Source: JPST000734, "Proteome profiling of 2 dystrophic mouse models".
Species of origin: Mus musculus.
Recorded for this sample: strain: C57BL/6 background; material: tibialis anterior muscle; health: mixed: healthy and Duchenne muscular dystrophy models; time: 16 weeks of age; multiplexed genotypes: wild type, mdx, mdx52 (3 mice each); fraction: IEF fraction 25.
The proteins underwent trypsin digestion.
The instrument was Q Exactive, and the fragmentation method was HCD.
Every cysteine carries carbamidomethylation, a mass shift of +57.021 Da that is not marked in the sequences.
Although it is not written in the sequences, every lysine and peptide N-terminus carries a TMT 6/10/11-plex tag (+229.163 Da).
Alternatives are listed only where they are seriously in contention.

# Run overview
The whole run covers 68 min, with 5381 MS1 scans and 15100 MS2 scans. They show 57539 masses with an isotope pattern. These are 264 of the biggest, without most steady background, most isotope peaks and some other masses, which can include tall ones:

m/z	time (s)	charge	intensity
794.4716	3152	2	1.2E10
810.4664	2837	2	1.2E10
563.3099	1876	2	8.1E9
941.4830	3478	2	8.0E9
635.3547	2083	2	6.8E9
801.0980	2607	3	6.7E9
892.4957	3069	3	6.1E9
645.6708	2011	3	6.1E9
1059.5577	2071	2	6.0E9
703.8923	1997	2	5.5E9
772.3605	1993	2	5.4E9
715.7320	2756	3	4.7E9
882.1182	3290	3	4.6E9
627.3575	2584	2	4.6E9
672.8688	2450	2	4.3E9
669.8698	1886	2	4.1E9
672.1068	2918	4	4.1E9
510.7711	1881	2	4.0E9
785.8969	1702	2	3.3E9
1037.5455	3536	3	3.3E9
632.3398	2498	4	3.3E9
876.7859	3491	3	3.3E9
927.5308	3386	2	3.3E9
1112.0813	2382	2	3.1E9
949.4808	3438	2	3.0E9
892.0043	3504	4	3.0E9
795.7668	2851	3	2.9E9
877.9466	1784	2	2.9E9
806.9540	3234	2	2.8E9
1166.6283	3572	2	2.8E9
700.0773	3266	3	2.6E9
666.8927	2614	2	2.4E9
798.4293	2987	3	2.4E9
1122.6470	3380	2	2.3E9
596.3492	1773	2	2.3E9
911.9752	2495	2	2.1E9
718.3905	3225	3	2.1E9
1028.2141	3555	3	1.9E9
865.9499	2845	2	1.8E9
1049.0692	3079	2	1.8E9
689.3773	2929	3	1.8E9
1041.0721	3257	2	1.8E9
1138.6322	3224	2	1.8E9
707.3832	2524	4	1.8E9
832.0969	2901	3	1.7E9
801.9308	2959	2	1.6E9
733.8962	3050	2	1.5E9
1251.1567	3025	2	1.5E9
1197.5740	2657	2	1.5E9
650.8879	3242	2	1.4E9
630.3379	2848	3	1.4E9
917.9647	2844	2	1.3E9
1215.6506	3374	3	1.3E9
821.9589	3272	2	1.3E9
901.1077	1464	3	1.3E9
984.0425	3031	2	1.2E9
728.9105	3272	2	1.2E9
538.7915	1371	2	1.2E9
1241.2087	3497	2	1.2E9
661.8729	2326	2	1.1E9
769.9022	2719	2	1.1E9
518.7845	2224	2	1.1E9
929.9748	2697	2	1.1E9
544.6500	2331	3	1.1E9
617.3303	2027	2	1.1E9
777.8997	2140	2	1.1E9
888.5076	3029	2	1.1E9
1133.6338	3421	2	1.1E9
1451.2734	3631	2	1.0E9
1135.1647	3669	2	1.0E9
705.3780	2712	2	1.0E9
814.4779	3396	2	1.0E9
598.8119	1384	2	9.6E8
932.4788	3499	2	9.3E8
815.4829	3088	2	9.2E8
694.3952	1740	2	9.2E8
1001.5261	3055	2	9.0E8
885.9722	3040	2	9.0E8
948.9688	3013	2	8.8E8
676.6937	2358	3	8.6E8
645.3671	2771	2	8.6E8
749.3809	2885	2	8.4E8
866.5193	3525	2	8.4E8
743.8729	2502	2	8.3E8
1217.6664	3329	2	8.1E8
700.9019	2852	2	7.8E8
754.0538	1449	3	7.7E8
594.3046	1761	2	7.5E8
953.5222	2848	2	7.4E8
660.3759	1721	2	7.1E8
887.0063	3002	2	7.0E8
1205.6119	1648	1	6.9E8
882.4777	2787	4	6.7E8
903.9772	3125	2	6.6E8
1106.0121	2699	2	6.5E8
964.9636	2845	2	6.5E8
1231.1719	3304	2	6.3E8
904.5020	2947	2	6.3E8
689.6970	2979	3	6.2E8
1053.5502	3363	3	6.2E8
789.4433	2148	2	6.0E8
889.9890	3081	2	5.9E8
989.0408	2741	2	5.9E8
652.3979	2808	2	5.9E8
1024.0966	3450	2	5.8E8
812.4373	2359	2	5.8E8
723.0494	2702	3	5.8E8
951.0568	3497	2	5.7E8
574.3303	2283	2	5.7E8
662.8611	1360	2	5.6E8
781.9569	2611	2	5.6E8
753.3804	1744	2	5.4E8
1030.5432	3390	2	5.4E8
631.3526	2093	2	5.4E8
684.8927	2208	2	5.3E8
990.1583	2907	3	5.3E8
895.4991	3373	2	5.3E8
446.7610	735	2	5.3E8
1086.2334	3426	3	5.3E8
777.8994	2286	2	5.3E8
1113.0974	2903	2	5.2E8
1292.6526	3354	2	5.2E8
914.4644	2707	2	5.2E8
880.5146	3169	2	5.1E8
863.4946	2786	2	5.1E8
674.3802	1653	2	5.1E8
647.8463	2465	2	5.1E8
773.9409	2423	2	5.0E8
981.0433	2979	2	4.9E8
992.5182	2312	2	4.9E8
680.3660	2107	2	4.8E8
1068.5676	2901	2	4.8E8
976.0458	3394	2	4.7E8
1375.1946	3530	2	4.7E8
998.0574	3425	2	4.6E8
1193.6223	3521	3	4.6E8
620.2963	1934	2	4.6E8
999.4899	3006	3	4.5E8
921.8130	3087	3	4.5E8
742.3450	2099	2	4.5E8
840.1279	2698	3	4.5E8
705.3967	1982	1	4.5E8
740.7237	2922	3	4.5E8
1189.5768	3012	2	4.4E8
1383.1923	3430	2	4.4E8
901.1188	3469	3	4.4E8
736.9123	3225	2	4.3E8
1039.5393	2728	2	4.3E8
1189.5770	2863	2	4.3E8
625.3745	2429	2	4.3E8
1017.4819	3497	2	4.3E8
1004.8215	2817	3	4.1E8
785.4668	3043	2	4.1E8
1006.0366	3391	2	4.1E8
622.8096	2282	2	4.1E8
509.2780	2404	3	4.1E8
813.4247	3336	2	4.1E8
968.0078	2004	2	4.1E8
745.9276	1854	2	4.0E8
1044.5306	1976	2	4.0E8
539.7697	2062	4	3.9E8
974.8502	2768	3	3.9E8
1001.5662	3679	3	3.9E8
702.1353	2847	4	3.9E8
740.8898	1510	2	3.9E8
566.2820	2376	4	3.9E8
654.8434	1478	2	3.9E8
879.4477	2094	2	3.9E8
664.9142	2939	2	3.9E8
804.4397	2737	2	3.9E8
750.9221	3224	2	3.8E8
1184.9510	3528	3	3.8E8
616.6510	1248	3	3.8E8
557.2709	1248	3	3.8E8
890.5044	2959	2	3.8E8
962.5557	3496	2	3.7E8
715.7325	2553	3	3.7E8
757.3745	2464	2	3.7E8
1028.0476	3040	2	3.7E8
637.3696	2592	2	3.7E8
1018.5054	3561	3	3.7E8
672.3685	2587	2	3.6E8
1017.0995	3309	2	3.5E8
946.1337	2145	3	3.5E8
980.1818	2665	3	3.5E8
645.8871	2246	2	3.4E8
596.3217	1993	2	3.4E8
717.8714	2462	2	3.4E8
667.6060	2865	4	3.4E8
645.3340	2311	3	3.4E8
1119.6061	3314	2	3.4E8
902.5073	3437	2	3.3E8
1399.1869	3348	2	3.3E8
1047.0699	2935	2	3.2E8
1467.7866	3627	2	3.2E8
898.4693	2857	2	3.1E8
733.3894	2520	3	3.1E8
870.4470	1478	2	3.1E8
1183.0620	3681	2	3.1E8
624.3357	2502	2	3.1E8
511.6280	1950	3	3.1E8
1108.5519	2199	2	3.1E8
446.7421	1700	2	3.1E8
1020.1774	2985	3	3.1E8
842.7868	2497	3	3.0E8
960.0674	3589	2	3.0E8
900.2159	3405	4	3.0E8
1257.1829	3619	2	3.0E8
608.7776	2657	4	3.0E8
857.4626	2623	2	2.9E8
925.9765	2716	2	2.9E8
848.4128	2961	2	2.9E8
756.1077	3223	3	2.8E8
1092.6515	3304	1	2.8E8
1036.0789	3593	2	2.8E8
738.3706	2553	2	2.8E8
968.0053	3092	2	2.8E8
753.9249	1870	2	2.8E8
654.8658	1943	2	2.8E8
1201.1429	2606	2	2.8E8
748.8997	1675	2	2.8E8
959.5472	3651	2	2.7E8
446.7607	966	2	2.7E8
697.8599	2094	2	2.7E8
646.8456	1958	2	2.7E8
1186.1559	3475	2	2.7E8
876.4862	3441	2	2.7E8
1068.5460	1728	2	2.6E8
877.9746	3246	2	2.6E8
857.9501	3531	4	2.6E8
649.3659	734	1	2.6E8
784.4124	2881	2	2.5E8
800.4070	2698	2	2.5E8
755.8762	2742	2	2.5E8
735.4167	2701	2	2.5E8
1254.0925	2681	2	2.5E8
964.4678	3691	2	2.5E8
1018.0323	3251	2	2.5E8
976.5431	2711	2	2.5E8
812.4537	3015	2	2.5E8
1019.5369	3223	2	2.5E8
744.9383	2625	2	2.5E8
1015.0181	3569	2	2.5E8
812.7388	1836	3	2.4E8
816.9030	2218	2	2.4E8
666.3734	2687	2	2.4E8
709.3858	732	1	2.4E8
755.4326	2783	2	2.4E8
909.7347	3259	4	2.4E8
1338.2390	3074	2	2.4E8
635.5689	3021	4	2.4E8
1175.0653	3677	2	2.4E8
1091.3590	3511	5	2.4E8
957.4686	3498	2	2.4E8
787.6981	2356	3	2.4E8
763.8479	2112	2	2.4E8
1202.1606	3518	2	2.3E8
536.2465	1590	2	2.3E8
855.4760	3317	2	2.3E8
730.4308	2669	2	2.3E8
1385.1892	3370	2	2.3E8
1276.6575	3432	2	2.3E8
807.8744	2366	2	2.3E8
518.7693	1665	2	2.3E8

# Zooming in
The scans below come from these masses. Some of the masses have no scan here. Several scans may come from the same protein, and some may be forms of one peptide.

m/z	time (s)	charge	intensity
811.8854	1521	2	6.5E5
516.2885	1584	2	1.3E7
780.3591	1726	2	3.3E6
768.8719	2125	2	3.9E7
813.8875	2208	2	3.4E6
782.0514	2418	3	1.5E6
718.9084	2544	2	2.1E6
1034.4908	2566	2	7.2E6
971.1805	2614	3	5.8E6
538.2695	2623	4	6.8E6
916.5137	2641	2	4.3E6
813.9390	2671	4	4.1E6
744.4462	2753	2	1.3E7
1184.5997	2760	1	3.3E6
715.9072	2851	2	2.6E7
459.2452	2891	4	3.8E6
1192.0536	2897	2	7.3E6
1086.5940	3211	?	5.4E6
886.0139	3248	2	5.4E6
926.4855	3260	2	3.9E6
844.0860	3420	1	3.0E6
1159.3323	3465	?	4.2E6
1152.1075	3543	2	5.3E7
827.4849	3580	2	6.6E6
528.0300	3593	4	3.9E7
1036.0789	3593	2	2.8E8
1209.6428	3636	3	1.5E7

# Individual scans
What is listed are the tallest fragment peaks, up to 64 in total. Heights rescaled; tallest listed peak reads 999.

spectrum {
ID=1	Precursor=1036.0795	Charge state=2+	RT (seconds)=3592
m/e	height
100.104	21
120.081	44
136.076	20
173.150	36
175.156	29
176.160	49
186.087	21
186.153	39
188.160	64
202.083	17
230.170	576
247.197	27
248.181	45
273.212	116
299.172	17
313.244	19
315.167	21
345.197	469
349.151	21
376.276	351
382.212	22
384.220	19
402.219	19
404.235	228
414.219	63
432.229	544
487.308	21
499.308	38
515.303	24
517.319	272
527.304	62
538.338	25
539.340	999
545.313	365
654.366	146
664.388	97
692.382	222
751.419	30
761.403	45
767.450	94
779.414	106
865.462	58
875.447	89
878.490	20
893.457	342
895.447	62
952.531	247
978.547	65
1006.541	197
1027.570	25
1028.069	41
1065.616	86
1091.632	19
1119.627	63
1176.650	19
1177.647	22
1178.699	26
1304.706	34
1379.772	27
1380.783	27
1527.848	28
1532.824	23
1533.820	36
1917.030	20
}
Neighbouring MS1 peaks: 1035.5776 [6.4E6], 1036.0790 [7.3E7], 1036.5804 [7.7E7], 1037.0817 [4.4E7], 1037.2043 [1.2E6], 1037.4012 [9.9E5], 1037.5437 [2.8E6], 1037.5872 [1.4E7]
First choice: DSIFSNLIGQLDYK (confidence 0.99)
Annotated peaks:
120.081 F immonium
136.076 Y immonium
186.087 int. GQ
202.083 int. SN
230.170 intact tag
299.172 int. IGQ
315.167 int. SNL
345.197 b1
349.151 int. FSN
376.276 y1
404.235 a2
414.219 b2-H2O
432.229 b2
517.319 a3
527.304 b3-H2O
539.340 y2
545.313 b3
654.366 y3
664.388 a4
692.382 b4
751.419 a5
761.403 b5-H2O
767.450 y4
779.414 b5
865.462 a6
875.447 b6-H2O
878.490 y5-NH3
893.457 b6
952.531 y6
978.547 a7
1006.541 b7
1027.570 precursor-NH3++
1028.069 precursor-NH3++ isotope
1065.616 y7
1091.632 a8
1119.627 b8
1176.650 b9
1177.647 b9 isotope
1178.699 y8
1304.706 b10
1379.772 y10
1380.783 y10 isotope
1532.824 b12
1533.820 b12 isotope

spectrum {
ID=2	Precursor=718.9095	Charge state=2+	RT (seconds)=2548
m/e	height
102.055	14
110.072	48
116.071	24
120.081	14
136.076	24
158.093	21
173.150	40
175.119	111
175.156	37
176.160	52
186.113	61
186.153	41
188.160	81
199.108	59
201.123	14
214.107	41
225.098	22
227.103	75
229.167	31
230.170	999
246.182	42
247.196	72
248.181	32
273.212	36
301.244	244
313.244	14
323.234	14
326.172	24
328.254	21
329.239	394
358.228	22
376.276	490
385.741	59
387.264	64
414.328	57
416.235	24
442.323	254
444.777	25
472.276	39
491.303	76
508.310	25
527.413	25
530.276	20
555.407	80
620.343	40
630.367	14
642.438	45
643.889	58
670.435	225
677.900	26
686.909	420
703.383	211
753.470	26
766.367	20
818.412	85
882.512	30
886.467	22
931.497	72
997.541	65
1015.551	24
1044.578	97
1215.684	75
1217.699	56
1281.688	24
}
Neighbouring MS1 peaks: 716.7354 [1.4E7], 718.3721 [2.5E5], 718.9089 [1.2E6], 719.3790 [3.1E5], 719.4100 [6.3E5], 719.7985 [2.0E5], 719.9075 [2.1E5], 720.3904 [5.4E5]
First choice: VILDM(ox)EDK (confidence 0.99)
Annotated peaks:
102.055 E immonium
230.170 intact tag
301.244 a1
329.239 b1
376.276 y1
414.328 a2
442.323 b2
491.303 y2
527.413 a3
555.407 b3
620.343 y3
642.438 a4
670.435 b4
686.909 precursor-CH4SO++
703.383 y4-CH4SO
753.470 b5-CH4SO
818.412 y5-CH4SO
882.512 b6-CH4SO
931.497 y6-CH4SO
997.541 b7-CH4SO
1044.578 y7-CH4SO

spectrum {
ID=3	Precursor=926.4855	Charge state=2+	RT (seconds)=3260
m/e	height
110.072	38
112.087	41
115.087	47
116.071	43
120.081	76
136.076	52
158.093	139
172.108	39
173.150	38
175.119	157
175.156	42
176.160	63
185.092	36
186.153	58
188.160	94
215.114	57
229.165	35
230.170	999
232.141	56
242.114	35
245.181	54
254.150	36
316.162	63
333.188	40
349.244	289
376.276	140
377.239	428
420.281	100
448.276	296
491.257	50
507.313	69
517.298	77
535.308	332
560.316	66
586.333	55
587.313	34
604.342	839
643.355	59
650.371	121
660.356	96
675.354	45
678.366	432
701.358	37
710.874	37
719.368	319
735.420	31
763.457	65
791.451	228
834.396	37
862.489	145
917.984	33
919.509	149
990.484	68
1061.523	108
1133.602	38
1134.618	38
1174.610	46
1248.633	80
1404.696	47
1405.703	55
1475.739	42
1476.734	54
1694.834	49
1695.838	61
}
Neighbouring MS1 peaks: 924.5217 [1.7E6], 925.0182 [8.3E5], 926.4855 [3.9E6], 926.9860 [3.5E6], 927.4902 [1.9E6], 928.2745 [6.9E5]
First choice: FASE(me)IAGVDDLGTTGR (confidence 0.90)
Annotated peaks:
112.087 R-NH3 immonium
120.081 F immonium
158.093 y1-NH3
175.119 y1
215.114 y2-NH3
230.170 intact tag
232.141 y2
316.162 y3-NH3
333.188 y3
349.244 a1
377.239 b1
420.281 a2
448.276 b2
491.257 y5
507.313 a3
517.298 b3-H2O
535.308 b3
586.333 y6-H2O
587.313 y6-NH3
604.342 y6
650.371 a4
660.356 b4-H2O
678.366 b4
701.358 y7-H2O
719.368 y7
763.457 a5
791.451 b5
834.396 y8
862.489 b6
919.509 b7
990.484 y10
1061.523 y11
1133.602 b9
1174.610 y12
1248.633 b10
1404.696 y14
1405.703 y14 isotope
1475.739 y15
1476.734 y15 isotope

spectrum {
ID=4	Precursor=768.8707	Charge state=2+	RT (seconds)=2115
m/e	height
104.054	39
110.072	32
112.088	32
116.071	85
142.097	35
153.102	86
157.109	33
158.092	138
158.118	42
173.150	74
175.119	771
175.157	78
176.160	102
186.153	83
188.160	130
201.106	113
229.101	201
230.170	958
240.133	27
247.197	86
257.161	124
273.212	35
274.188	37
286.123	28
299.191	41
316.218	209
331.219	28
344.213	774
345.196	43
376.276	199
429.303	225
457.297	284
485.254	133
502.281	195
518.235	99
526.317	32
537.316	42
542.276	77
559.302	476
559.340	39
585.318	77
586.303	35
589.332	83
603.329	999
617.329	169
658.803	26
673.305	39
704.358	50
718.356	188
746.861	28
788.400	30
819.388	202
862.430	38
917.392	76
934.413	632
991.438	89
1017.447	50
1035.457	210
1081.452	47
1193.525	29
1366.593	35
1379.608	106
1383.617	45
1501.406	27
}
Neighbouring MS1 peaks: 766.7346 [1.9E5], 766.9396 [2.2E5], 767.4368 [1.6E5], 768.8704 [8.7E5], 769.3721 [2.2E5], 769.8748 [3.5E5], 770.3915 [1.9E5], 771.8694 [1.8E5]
First choice: NLCSDDTPMVR (confidence 0.99)
Annotated peaks:
104.054 M immonium
112.088 R-NH3 immonium
157.109 y1-H2O
158.092 y1-NH3
175.119 y1
201.106 int. PM-CO
229.101 int. PM
230.170 intact tag
257.161 y2-NH3
274.188 y2
316.218 a1
344.213 b1
429.303 a2
457.297 b2
485.254 y4-NH3
502.281 y4
585.318 y5-H2O
586.303 y5-NH3
589.332 a3
603.329 y5
617.329 b3
704.358 b4
718.356 y6
819.388 b5
917.392 b6-NH3
934.413 b6
1017.447 b7-H2O
1035.457 b7
1193.525 y10

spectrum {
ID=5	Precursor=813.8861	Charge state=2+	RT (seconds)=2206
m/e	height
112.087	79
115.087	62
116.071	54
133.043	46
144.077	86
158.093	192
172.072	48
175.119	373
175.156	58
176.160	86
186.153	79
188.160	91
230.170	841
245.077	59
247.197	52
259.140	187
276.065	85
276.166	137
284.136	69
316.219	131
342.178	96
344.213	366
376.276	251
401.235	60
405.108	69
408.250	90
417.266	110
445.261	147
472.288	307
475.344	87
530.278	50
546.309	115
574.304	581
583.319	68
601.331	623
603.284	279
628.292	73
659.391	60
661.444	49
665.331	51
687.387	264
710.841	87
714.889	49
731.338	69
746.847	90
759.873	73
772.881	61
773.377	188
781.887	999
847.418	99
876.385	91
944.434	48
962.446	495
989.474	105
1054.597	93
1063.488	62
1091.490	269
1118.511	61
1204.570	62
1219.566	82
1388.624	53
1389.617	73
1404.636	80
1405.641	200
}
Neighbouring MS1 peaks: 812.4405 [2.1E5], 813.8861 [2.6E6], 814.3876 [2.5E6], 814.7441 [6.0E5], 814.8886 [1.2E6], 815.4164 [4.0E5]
First choice: NTEICDELM(ox)TR (confidence 0.99)
Annotated peaks:
112.087 R-NH3 immonium
133.043 C(cam) immonium
158.093 y1-NH3
175.119 y1
230.170 intact tag
259.140 y2-NH3
276.166 y2
316.219 a1
344.213 b1
405.108 int. CDE
417.266 a2
445.261 b2
472.288 y4-CH4SO
546.309 a3
574.304 b3
601.331 y5-CH4SO
659.391 a4
665.331 y5
687.387 b4
781.887 precursor-CH4SO++
847.418 b5
876.385 y7-CH4SO
944.434 b6-H2O
962.446 b6
989.474 y8-CH4SO
1063.488 a7
1091.490 b7
1118.511 y9-CH4SO
1204.570 b8
1219.566 y10-CH4SO

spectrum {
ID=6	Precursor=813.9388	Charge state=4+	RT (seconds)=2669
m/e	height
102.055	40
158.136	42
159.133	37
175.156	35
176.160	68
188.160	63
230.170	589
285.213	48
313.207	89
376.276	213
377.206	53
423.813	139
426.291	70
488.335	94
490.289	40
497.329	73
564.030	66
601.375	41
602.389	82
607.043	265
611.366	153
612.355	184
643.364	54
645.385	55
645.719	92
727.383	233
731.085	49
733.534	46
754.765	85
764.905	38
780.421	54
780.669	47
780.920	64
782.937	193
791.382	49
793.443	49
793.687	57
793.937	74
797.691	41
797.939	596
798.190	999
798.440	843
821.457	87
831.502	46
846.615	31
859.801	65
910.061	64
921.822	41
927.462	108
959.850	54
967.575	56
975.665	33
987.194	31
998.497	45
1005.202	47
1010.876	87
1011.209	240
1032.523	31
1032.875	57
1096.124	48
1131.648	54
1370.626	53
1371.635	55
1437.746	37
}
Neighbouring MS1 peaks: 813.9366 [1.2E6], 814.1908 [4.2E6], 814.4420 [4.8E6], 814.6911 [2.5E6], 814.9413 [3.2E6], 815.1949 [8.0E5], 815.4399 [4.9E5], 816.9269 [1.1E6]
First choice: M(ox)LADDAEAGAEDEKEVEELKK (confidence 0.99)
Annotated peaks:
102.055 E immonium
230.170 intact tag
376.276 y1
377.206 b1
423.813 y3++
426.291 b2-CH4SO
488.335 y4++
490.289 b2
497.329 b3-CH4SO
564.030 y8+++
602.389 y6++
607.043 y9+++
612.355 b4-CH4SO
645.385 y10+++
645.719 y10+++ isotope
727.383 b5-CH4SO
731.085 y13+++
733.534 y2
754.765 y14+++
791.382 b5
797.939 precursor-CH4SO++++
798.190 precursor-CH4SO++++ isotope
798.440 precursor-CH4SO++++ 2nd isotope
821.457 y16+++
846.615 y3
859.801 y17+++
910.061 y9++
921.822 y19+++
927.462 b7-CH4SO
967.575 y10++
975.665 y4
998.497 b8-CH4SO
1096.124 y13++
1131.648 y14++
1370.626 b12-CH4SO
1371.635 b12-CH4SO isotope

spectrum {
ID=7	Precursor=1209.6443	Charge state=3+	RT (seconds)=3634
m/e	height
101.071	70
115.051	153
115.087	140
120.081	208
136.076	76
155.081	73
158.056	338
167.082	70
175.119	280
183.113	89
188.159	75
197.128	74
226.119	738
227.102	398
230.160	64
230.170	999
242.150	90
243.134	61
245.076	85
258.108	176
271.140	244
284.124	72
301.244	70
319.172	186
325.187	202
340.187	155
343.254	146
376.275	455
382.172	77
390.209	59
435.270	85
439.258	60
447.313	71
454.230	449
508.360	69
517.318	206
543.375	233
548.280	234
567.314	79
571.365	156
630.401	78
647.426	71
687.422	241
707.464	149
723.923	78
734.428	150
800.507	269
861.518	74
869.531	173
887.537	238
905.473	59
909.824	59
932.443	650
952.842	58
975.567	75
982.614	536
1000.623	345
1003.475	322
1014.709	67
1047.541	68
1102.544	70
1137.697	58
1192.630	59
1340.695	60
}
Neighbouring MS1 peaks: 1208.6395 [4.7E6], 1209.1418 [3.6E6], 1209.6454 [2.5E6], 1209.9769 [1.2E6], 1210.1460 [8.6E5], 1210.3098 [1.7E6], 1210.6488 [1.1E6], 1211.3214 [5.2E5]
First choice: VSTLGISLPQVELASFGEAGPEIVAPSAEGTAGSR (confidence 0.90)
Annotated peaks:
101.071 Q immonium
120.081 F immonium
175.119 y1
226.119 int. AGP
230.170 intact tag
258.108 int. GEA
284.124 int. GPE
301.244 a1
319.172 y3
325.187 int. PQV
340.187 int. PEI
390.209 y4
439.258 int. PEIV
454.230 int. PQVE
517.318 b3
548.280 y6
567.314 int. PQVEL
630.401 b4
687.422 b5
800.507 b6
869.531 b7-H2O
887.537 b7
932.443 y10
982.614 b8-H2O
1000.623 b8
1003.475 y11
1102.544 y12

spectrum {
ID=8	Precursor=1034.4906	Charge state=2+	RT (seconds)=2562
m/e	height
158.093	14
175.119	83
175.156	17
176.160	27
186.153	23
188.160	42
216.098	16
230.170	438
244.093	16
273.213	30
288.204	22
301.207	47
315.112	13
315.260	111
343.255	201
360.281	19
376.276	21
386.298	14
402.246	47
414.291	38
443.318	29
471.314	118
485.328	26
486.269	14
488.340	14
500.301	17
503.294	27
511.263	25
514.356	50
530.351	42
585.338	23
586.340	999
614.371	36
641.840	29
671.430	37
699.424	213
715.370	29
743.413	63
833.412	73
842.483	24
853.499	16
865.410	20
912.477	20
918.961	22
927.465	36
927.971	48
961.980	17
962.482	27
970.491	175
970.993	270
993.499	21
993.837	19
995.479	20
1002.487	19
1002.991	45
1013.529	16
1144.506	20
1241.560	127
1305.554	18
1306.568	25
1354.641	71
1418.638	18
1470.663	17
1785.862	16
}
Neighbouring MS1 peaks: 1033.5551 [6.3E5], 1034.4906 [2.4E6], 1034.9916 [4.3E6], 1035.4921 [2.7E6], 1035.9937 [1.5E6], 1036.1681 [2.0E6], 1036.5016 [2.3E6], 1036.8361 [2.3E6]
First choice: LQDIPGCM(ox)EEM(ox)TNLR (confidence 0.99)
Annotated peaks:
158.093 y1-NH3
175.119 y1
216.098 int. TN
230.170 intact tag
244.093 int. QD
288.204 y2
315.112 int. PGC
315.260 a1
343.255 b1
402.246 y3
443.318 a2
471.314 b2
486.269 y4-NH3
503.294 y4
586.340 b3
671.430 a4
699.424 b4
715.370 y6-CH4SO
853.499 b6
1002.487 precursor-CH4SO++
1002.991 precursor-CH4SO++ isotope
1013.529 b7
1305.554 y11-CH4SO
1306.568 y11-CH4SO isotope
1418.638 b10

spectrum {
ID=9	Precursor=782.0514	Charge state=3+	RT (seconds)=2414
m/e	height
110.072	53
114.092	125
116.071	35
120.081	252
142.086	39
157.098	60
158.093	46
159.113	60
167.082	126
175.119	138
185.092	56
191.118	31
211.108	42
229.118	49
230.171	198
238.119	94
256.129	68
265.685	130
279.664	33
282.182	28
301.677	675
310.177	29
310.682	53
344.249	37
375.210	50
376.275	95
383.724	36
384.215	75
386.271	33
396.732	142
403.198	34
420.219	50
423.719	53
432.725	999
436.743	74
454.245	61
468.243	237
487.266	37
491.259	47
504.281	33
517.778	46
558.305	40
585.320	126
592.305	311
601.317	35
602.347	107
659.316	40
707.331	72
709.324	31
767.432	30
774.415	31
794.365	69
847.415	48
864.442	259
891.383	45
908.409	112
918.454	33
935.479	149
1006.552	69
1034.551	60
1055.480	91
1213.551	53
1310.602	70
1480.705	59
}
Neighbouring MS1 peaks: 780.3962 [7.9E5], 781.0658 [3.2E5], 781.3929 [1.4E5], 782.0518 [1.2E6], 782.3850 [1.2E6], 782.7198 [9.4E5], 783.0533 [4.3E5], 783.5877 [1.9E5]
First choice: RTDFN(deam)AVPSAFNSDTASASR (confidence 0.99)
Annotated peaks:
120.081 F immonium
157.098 int. PS-CO
158.093 y1-NH3
167.082 int. PS-H2O
175.119 y1
185.092 int. PS
230.171 intact tag
238.119 int. PSA-H2O
256.129 int. PSA
301.677 b3++
375.210 b4++
386.271 b1
403.198 y4-NH3
420.219 y4
423.719 b5-H2O++
432.725 b5++
468.243 b6++
491.259 y5
517.778 b7++
585.320 b3-NH3
592.305 y6
602.347 b3
707.331 y7
794.365 y8
847.415 b5-NH3
864.442 b5
891.383 y9-NH3
908.409 y9
918.454 b6-NH3
935.479 b6
1006.552 a7
1034.551 b7
1055.480 y10
1213.551 y12
1310.602 y13
1480.705 y15

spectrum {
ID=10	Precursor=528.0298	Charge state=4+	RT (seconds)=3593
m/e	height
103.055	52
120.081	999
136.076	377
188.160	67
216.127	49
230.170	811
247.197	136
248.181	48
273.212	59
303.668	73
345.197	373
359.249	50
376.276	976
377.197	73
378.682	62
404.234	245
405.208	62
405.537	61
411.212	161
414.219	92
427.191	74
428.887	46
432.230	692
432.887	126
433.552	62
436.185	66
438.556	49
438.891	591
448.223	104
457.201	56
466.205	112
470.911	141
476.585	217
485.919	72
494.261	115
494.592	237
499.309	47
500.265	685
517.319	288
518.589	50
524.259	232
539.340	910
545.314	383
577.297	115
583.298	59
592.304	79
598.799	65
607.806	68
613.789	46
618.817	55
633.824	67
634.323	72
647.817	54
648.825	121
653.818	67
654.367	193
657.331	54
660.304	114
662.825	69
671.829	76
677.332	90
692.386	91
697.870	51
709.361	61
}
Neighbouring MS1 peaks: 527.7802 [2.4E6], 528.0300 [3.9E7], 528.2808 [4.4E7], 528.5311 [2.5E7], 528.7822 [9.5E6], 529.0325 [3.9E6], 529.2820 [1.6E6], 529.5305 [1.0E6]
First choice: DSIFSNLIGQLDYK + a calcium ion in place of two protons (+37.947 Da) (site open) (confidence 0.40) / something else (confidence 0.60)
Annotated peaks:
120.081 F immonium
136.076 Y immonium
230.170 intact tag
345.197 b1
359.249 y1-NH3
376.276 y1
404.234 a2
414.219 b2-H2O
432.230 b2
517.319 a3
539.340 y2
545.314 b3
657.331 y9-NH3++
692.386 b4
709.361 y10++

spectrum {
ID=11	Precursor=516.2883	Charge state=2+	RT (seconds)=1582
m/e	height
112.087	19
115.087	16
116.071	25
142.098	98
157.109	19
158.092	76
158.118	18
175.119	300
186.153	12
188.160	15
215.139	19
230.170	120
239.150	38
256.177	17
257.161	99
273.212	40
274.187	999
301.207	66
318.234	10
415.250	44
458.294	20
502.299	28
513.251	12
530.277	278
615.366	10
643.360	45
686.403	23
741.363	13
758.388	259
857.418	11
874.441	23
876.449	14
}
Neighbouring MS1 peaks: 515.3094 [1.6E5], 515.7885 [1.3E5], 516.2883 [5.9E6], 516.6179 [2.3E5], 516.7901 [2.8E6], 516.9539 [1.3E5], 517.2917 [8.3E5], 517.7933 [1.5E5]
First choice: ANDLDVR (confidence 0.99)
Annotated peaks:
112.087 R-NH3 immonium
157.109 y1-H2O
158.092 y1-NH3
175.119 y1
230.170 intact tag
256.177 y2-H2O
257.161 y2-NH3
273.212 a1
274.187 y2
301.207 b1
415.250 b2
502.299 y4
513.251 b3-NH3
530.277 b3
615.366 a4
643.360 b4
741.363 b5-NH3
758.388 b5

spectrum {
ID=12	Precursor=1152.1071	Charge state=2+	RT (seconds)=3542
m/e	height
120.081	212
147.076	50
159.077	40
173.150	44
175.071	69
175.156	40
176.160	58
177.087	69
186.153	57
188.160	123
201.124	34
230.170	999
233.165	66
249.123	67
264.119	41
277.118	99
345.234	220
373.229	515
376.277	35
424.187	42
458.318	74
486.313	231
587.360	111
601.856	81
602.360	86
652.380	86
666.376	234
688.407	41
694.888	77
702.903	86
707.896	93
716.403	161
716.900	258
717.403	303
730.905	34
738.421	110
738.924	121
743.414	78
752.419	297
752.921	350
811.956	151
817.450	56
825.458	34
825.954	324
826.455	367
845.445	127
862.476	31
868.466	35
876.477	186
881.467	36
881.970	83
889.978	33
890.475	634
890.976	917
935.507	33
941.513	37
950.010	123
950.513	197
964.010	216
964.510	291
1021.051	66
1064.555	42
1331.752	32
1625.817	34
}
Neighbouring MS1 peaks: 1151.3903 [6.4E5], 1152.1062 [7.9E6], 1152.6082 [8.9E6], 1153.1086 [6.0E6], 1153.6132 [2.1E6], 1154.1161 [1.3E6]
First choice: E(me)LTEEKETAFEFLSSA (confidence 0.90)
Annotated peaks:
120.081 F immonium
159.077 y2-H2O
177.087 y2
230.170 intact tag
264.119 y3
345.234 a1
373.229 b1
424.187 int. FEF
458.318 a2
486.313 b2
587.360 b3
688.407 a4
707.896 b8-H2O++
716.403 b4
716.900 b8++
717.403 int. TEEK
743.414 b9-H2O++
752.419 b9++
752.921 b9++ isotope
817.450 a5
825.954 b10++
826.455 b10++ isotope
845.445 b5
881.467 b11-H2O++
881.970 b11-NH3++
890.475 b11++
890.976 b11++ isotope
964.010 b12++
964.510 b12++ isotope
1331.752 b7

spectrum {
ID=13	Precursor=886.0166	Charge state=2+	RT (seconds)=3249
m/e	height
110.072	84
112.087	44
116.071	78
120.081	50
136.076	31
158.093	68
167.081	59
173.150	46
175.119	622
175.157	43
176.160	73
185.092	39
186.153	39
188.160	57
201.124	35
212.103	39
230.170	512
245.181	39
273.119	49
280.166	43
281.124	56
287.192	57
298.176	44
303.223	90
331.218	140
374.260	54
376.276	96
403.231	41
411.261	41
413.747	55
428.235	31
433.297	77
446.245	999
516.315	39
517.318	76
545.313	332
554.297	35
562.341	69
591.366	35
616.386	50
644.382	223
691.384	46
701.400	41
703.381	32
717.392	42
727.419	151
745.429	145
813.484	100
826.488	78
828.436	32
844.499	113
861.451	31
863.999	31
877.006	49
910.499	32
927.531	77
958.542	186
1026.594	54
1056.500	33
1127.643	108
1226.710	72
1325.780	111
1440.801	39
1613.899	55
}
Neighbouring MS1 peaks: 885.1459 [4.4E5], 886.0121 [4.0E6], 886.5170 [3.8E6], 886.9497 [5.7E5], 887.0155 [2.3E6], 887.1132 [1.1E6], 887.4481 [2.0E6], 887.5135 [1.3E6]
First choice: TDVVTVNPSIIIDR (confidence 0.99)
Annotated peaks:
112.087 R-NH3 immonium
158.093 y1-NH3
167.081 int. PS-H2O
175.119 y1
185.092 int. PS
201.124 int. VT
212.103 int. NP
230.170 intact tag
273.119 y2-NH3
280.166 int. PSI-H2O
298.176 int. PSI
303.223 a1
331.218 b1
403.231 y3
411.261 int. PSII
428.235 b2-H2O
446.245 b2
516.315 y4
517.318 a3
545.313 b3
616.386 a4
644.382 b4
727.419 b5-H2O
745.429 b5
813.484 y7
826.488 b6-H2O
844.499 b6
877.006 precursor-H2O++
910.499 y8-NH3
927.531 y8
958.542 b7
1026.594 y9
1127.643 y10
1226.710 y11
1325.780 y12
1440.801 y13

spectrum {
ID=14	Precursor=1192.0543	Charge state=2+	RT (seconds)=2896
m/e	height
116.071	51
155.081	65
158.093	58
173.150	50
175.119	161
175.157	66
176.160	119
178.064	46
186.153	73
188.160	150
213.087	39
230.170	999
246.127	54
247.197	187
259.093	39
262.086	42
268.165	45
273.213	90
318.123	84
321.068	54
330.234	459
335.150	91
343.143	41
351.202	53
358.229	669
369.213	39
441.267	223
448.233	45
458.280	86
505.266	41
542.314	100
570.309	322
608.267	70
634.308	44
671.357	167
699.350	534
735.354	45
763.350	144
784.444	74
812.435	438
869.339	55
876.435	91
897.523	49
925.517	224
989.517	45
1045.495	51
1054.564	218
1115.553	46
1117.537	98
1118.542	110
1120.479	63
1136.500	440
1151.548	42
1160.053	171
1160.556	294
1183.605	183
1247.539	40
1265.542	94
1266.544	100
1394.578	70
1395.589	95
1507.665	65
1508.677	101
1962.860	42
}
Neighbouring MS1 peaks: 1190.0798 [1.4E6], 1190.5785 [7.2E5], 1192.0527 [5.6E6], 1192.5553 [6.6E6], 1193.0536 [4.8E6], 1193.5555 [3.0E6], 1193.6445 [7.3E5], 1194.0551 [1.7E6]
First choice: QM(ox)EELIEEPGLTCCICR (confidence 0.99)
Annotated peaks:
158.093 y1-NH3
175.119 y1
230.170 intact tag
268.165 int. PGL
318.123 y2-NH3
330.234 a1
335.150 y2
358.229 b1
369.213 int. PGLT
441.267 b2-CH4SO
448.233 y3
505.266 b2
570.309 b3-CH4SO
608.267 y4
634.308 b3
699.350 b4-CH4SO
735.354 a4
763.350 b4
812.435 b5-CH4SO
869.339 y6
876.435 b5
925.517 b6-CH4SO
989.517 b6
1054.564 b7-CH4SO
1136.500 y9
1160.053 precursor-CH4SO++
1160.556 precursor-CH4SO++ isotope
1183.605 b8-CH4SO
1247.539 y10-H2O
1265.542 y10
1266.544 y10 isotope
1394.578 y11
1395.589 y11 isotope
1507.665 y12
1508.677 y12 isotope

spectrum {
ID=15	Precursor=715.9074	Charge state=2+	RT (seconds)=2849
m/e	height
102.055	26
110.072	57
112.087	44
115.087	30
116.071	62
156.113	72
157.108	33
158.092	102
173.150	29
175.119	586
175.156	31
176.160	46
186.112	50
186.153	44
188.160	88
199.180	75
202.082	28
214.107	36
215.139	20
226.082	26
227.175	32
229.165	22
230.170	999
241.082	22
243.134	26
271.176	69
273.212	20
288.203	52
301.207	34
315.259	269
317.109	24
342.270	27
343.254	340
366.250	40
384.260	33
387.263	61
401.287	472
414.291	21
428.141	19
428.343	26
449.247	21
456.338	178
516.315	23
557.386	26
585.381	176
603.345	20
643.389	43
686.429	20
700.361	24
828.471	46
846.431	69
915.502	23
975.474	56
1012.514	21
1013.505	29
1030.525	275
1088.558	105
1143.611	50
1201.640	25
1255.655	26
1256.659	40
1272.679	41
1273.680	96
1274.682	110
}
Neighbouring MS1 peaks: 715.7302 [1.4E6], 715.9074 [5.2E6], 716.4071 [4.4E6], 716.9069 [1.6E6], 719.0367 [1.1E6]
First choice: ILEENSDLIR (confidence 0.99)
Annotated peaks:
102.055 E immonium
112.087 R-NH3 immonium
157.108 y1-H2O
158.092 y1-NH3
175.119 y1
199.180 int. LI-CO
202.082 int. NS
215.139 int. LE-CO
227.175 int. LI
230.170 intact tag
243.134 int. LE
271.176 y2-NH3
288.203 y2
315.259 a1
317.109 int. NSD
343.254 b1
384.260 y3-NH3
401.287 y3
428.343 a2
456.338 b2
516.315 y4
557.386 a3
585.381 b3
603.345 y5
700.361 y6-NH3
828.471 b5
846.431 y7
915.502 b6
975.474 y8
1012.514 b7-H2O
1013.505 b7-NH3
1030.525 b7
1088.558 y9
1143.611 b8

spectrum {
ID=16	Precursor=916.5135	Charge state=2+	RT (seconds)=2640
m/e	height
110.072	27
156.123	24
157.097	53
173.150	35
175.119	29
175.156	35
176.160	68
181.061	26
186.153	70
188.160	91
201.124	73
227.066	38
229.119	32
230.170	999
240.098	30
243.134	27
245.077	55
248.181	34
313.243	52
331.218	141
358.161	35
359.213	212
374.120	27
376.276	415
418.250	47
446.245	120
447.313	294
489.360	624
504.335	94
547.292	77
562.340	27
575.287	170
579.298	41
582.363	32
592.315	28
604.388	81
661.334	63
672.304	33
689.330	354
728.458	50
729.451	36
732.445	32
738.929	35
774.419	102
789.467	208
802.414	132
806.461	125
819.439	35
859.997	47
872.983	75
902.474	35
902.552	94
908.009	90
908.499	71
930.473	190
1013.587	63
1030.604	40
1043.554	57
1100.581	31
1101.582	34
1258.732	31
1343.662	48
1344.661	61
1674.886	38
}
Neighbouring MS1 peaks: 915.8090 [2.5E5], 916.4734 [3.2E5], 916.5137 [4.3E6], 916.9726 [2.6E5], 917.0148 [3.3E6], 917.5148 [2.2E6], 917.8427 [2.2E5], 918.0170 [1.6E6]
First choice: ESENIQLGQDLK (confidence 0.99)
Annotated peaks:
201.124 int. DL-CO
229.119 int. DL
230.170 intact tag
331.218 a1
359.213 b1
376.276 y1
418.250 a2
446.245 b2
489.360 y2
547.292 a3
575.287 b3
604.388 y3
661.334 a4
672.304 b4-NH3
689.330 b4
732.445 y4
774.419 a5
789.467 y5
802.414 b5
902.474 a6
902.552 y6
930.473 b6
1013.587 y7-NH3
1030.604 y7
1043.554 b7
1100.581 b8
1101.582 b8 isotope
1343.662 b10
1344.661 b10 isotope

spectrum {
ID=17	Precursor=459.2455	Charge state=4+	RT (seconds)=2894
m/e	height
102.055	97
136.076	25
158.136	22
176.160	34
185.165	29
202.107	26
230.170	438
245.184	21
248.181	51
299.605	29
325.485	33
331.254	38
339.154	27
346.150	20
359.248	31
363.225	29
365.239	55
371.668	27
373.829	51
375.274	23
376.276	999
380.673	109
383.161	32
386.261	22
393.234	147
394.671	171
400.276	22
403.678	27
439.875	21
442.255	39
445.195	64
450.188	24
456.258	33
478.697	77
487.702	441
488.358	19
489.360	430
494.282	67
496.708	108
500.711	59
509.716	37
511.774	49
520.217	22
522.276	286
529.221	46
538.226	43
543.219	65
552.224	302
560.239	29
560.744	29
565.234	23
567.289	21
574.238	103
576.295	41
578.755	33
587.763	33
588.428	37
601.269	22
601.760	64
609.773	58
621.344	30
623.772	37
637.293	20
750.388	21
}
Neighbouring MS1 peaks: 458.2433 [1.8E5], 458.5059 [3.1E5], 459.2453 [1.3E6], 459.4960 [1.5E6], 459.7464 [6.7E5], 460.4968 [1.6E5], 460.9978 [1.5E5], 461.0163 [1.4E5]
First choice: unknown

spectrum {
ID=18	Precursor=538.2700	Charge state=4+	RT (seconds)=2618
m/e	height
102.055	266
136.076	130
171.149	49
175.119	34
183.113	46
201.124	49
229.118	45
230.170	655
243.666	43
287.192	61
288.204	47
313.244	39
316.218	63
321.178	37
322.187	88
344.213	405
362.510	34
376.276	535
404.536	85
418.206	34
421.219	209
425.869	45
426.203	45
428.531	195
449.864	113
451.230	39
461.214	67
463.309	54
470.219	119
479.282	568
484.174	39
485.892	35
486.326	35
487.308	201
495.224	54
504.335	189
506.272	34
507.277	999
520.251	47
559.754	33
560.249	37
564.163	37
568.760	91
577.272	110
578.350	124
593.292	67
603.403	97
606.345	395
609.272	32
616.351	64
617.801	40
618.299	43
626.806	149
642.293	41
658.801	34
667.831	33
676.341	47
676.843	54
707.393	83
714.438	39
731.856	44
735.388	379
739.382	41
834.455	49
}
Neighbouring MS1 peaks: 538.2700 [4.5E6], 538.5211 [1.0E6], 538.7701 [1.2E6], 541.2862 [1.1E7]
First choice: GGYVEVVNM(ox)DAEVQK, carrying a calcium ion in place of two protons (+37.947 Da) at an undetermined site (confidence 0.90)
Annotated peaks:
102.055 E immonium
136.076 Y immonium
201.124 int. VE-CO
229.118 int. VE
230.170 intact tag
287.192 b1
316.218 a2
344.213 b2
376.276 y1
470.219 y6-NH3++
479.282 a3
486.326 y2-H2O
487.308 y2-NH3
504.335 y2
507.277 b3
577.272 y8-CH4SO++
578.350 a4
603.403 y3
606.345 b4
609.272 y8++
626.806 y9-CH4SO++
658.801 y9++
707.393 a5
714.438 y4-H2O
735.388 b5
834.455 b6

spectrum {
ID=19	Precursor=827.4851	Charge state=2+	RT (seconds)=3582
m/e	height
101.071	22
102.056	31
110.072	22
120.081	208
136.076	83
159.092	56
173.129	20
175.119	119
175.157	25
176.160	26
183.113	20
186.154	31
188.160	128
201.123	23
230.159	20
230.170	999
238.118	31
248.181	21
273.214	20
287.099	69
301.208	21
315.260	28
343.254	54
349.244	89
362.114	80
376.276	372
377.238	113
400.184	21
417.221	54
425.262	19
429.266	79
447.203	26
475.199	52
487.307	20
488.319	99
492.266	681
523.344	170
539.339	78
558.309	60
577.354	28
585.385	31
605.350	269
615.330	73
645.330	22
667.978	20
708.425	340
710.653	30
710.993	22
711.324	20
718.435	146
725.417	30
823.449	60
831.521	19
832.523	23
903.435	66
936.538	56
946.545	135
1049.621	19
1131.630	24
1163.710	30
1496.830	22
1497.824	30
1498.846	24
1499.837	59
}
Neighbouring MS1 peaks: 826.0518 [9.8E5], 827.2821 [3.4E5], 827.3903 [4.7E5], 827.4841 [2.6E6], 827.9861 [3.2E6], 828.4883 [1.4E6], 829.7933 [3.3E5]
First choice: FDLLLDGQFK (confidence 0.99)
Annotated peaks:
101.071 Q immonium
120.081 F immonium
230.170 intact tag
349.244 a1
376.276 y1
377.238 b1
492.266 b2
523.344 y2
577.354 a3
605.350 b3
708.425 y4
718.435 b4
823.449 y5
831.521 b5
936.538 y6
946.545 b6
1049.621 y7
1131.630 b8

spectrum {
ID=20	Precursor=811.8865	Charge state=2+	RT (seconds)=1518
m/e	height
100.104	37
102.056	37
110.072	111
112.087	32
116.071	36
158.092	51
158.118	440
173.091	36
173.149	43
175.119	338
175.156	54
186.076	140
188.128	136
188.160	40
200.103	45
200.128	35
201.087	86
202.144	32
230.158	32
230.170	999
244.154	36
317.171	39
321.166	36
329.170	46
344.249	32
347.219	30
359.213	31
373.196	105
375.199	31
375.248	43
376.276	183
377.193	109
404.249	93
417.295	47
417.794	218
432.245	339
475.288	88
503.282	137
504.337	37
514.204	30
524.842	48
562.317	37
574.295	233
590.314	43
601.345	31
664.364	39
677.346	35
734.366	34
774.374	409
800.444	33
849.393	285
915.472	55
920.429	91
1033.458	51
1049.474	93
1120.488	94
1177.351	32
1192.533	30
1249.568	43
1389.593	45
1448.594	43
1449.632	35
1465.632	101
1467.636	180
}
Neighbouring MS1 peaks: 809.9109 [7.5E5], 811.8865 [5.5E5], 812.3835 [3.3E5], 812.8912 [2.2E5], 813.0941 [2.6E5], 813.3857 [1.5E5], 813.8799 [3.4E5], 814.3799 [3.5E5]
First choice: W(ox)ASSGDAEAQAER (confidence 0.90)
Annotated peaks:
102.056 E immonium
112.087 R-NH3 immonium
158.092 y1-NH3
175.119 y1
230.170 intact tag
375.199 y3
404.249 a1
432.245 b1
475.288 a2
503.282 b2
562.317 a3
574.295 y5
590.314 b3
677.346 b4
734.366 b5
774.374 y7
849.393 b6
920.429 b7
1033.458 y10
1049.474 b8
1120.488 y11

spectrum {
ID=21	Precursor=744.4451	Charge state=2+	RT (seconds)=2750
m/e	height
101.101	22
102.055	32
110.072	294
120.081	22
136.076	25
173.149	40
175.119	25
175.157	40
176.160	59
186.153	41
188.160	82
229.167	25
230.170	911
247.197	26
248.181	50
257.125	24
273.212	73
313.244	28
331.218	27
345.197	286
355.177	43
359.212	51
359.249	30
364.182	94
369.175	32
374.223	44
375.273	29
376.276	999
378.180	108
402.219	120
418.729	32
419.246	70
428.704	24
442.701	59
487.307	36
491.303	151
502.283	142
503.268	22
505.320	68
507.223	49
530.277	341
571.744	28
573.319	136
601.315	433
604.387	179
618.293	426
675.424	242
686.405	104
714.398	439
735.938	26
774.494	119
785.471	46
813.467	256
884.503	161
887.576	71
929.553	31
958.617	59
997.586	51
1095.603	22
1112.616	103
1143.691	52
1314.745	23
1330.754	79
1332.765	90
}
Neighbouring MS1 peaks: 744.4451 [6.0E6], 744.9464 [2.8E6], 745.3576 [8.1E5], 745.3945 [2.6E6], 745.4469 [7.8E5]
First choice: N(deam)GQALVALDK (confidence 0.99)
Annotated peaks:
230.170 intact tag
257.125 int. GQA
345.197 b1
359.249 y1-NH3
374.223 a2
376.276 y1
402.219 b2
491.303 y2
502.283 a3
530.277 b3
573.319 a4
601.315 b4
604.387 y3
675.424 y4
686.405 a5
714.398 b5
735.938 precursor-NH3++
774.494 y5
785.471 a6
813.467 b6
884.503 b7
887.576 y6
958.617 y7
997.586 b8
1112.616 b9
1143.691 y9

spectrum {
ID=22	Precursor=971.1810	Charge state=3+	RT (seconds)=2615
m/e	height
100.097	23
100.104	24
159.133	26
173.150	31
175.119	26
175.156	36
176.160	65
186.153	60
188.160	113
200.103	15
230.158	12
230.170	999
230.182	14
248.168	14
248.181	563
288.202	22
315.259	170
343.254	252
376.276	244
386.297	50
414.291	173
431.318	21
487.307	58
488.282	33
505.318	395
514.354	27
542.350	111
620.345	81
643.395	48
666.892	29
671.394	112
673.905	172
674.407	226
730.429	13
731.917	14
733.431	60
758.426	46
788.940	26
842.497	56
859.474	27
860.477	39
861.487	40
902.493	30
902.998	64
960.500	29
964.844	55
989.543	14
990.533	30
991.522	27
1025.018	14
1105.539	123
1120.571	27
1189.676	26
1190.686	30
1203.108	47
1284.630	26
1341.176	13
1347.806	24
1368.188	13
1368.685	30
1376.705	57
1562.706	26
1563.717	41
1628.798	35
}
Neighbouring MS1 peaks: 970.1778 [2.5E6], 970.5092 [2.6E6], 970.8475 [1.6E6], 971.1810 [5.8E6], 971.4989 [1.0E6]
First choice: unknown

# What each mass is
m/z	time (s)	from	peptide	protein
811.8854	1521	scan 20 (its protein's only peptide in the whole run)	W(ox)ASSGDAEAQAER	Klhl40 (rests on one peptide)
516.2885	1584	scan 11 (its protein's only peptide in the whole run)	ANDLDVR	Tfeb (rests on one peptide)
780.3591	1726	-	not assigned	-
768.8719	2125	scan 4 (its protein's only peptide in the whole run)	NLCSDDTPMVR	Ppp2r1a (rests on one peptide)
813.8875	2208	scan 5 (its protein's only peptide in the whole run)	NTEICDELM(ox)TR	Alas1 (rests on one peptide)
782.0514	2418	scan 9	RTDFN(deam)AVPSAFNSDTASASR	Ppp1r3a
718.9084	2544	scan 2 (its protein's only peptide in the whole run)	VILDM(ox)EDK	Fbxo45 (rests on one peptide)
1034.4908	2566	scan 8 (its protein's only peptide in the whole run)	LQDIPGCM(ox)EEM(ox)TNLR	Lrrc39 (rests on one peptide)
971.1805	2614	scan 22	not assigned	-
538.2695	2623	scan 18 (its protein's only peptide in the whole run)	GGYVEVVNM(ox)DAEVQK with a calcium ion in place of two protons (+37.947 Da); the site is not settled	Gpt (rests on one peptide)
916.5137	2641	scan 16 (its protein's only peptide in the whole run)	ESENIQLGQDLK	Mdga1 (rests on one peptide)
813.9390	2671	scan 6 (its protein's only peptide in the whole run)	M(ox)LADDAEAGAEDEKEVEELKK	Zc3h4 (rests on one peptide)
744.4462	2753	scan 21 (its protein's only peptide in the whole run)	N(deam)GQALVALDK	Ablim2 (rests on one peptide)
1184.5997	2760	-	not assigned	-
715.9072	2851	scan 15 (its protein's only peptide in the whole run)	ILEENSDLIR	Efl1 (rests on one peptide)
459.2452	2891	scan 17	not assigned	-
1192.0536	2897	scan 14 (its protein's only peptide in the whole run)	QM(ox)EELIEEPGLTCCICR	Ubr4 (rests on one peptide)
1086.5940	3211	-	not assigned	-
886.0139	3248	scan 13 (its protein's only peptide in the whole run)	TDVVTVNPSIIIDR	St8sia5 (rests on one peptide)
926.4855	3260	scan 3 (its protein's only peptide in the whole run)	FASE(me)IAGVDDLGTTGR	Ndufs1 (rests on one peptide)
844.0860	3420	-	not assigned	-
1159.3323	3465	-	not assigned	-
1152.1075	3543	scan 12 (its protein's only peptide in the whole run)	E(me)LTEEKETAFEFLSSA	Mdh1 (rests on one peptide)
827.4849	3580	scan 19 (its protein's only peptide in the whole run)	FDLLLDGQFK	Lipt1 (rests on one peptide)
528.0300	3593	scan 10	DSIFSNLIGQLDYK and a calcium ion in place of two protons (+37.947 Da), position not fixed by the fragments (only a guess)	Hadha, if the peptide is right
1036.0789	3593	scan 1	DSIFSNLIGQLDYK	Hadha
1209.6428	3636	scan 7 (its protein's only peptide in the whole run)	VSTLGISLPQVELASFGEAGPEIVAPSAEGTAGSR	Prx (rests on one peptide)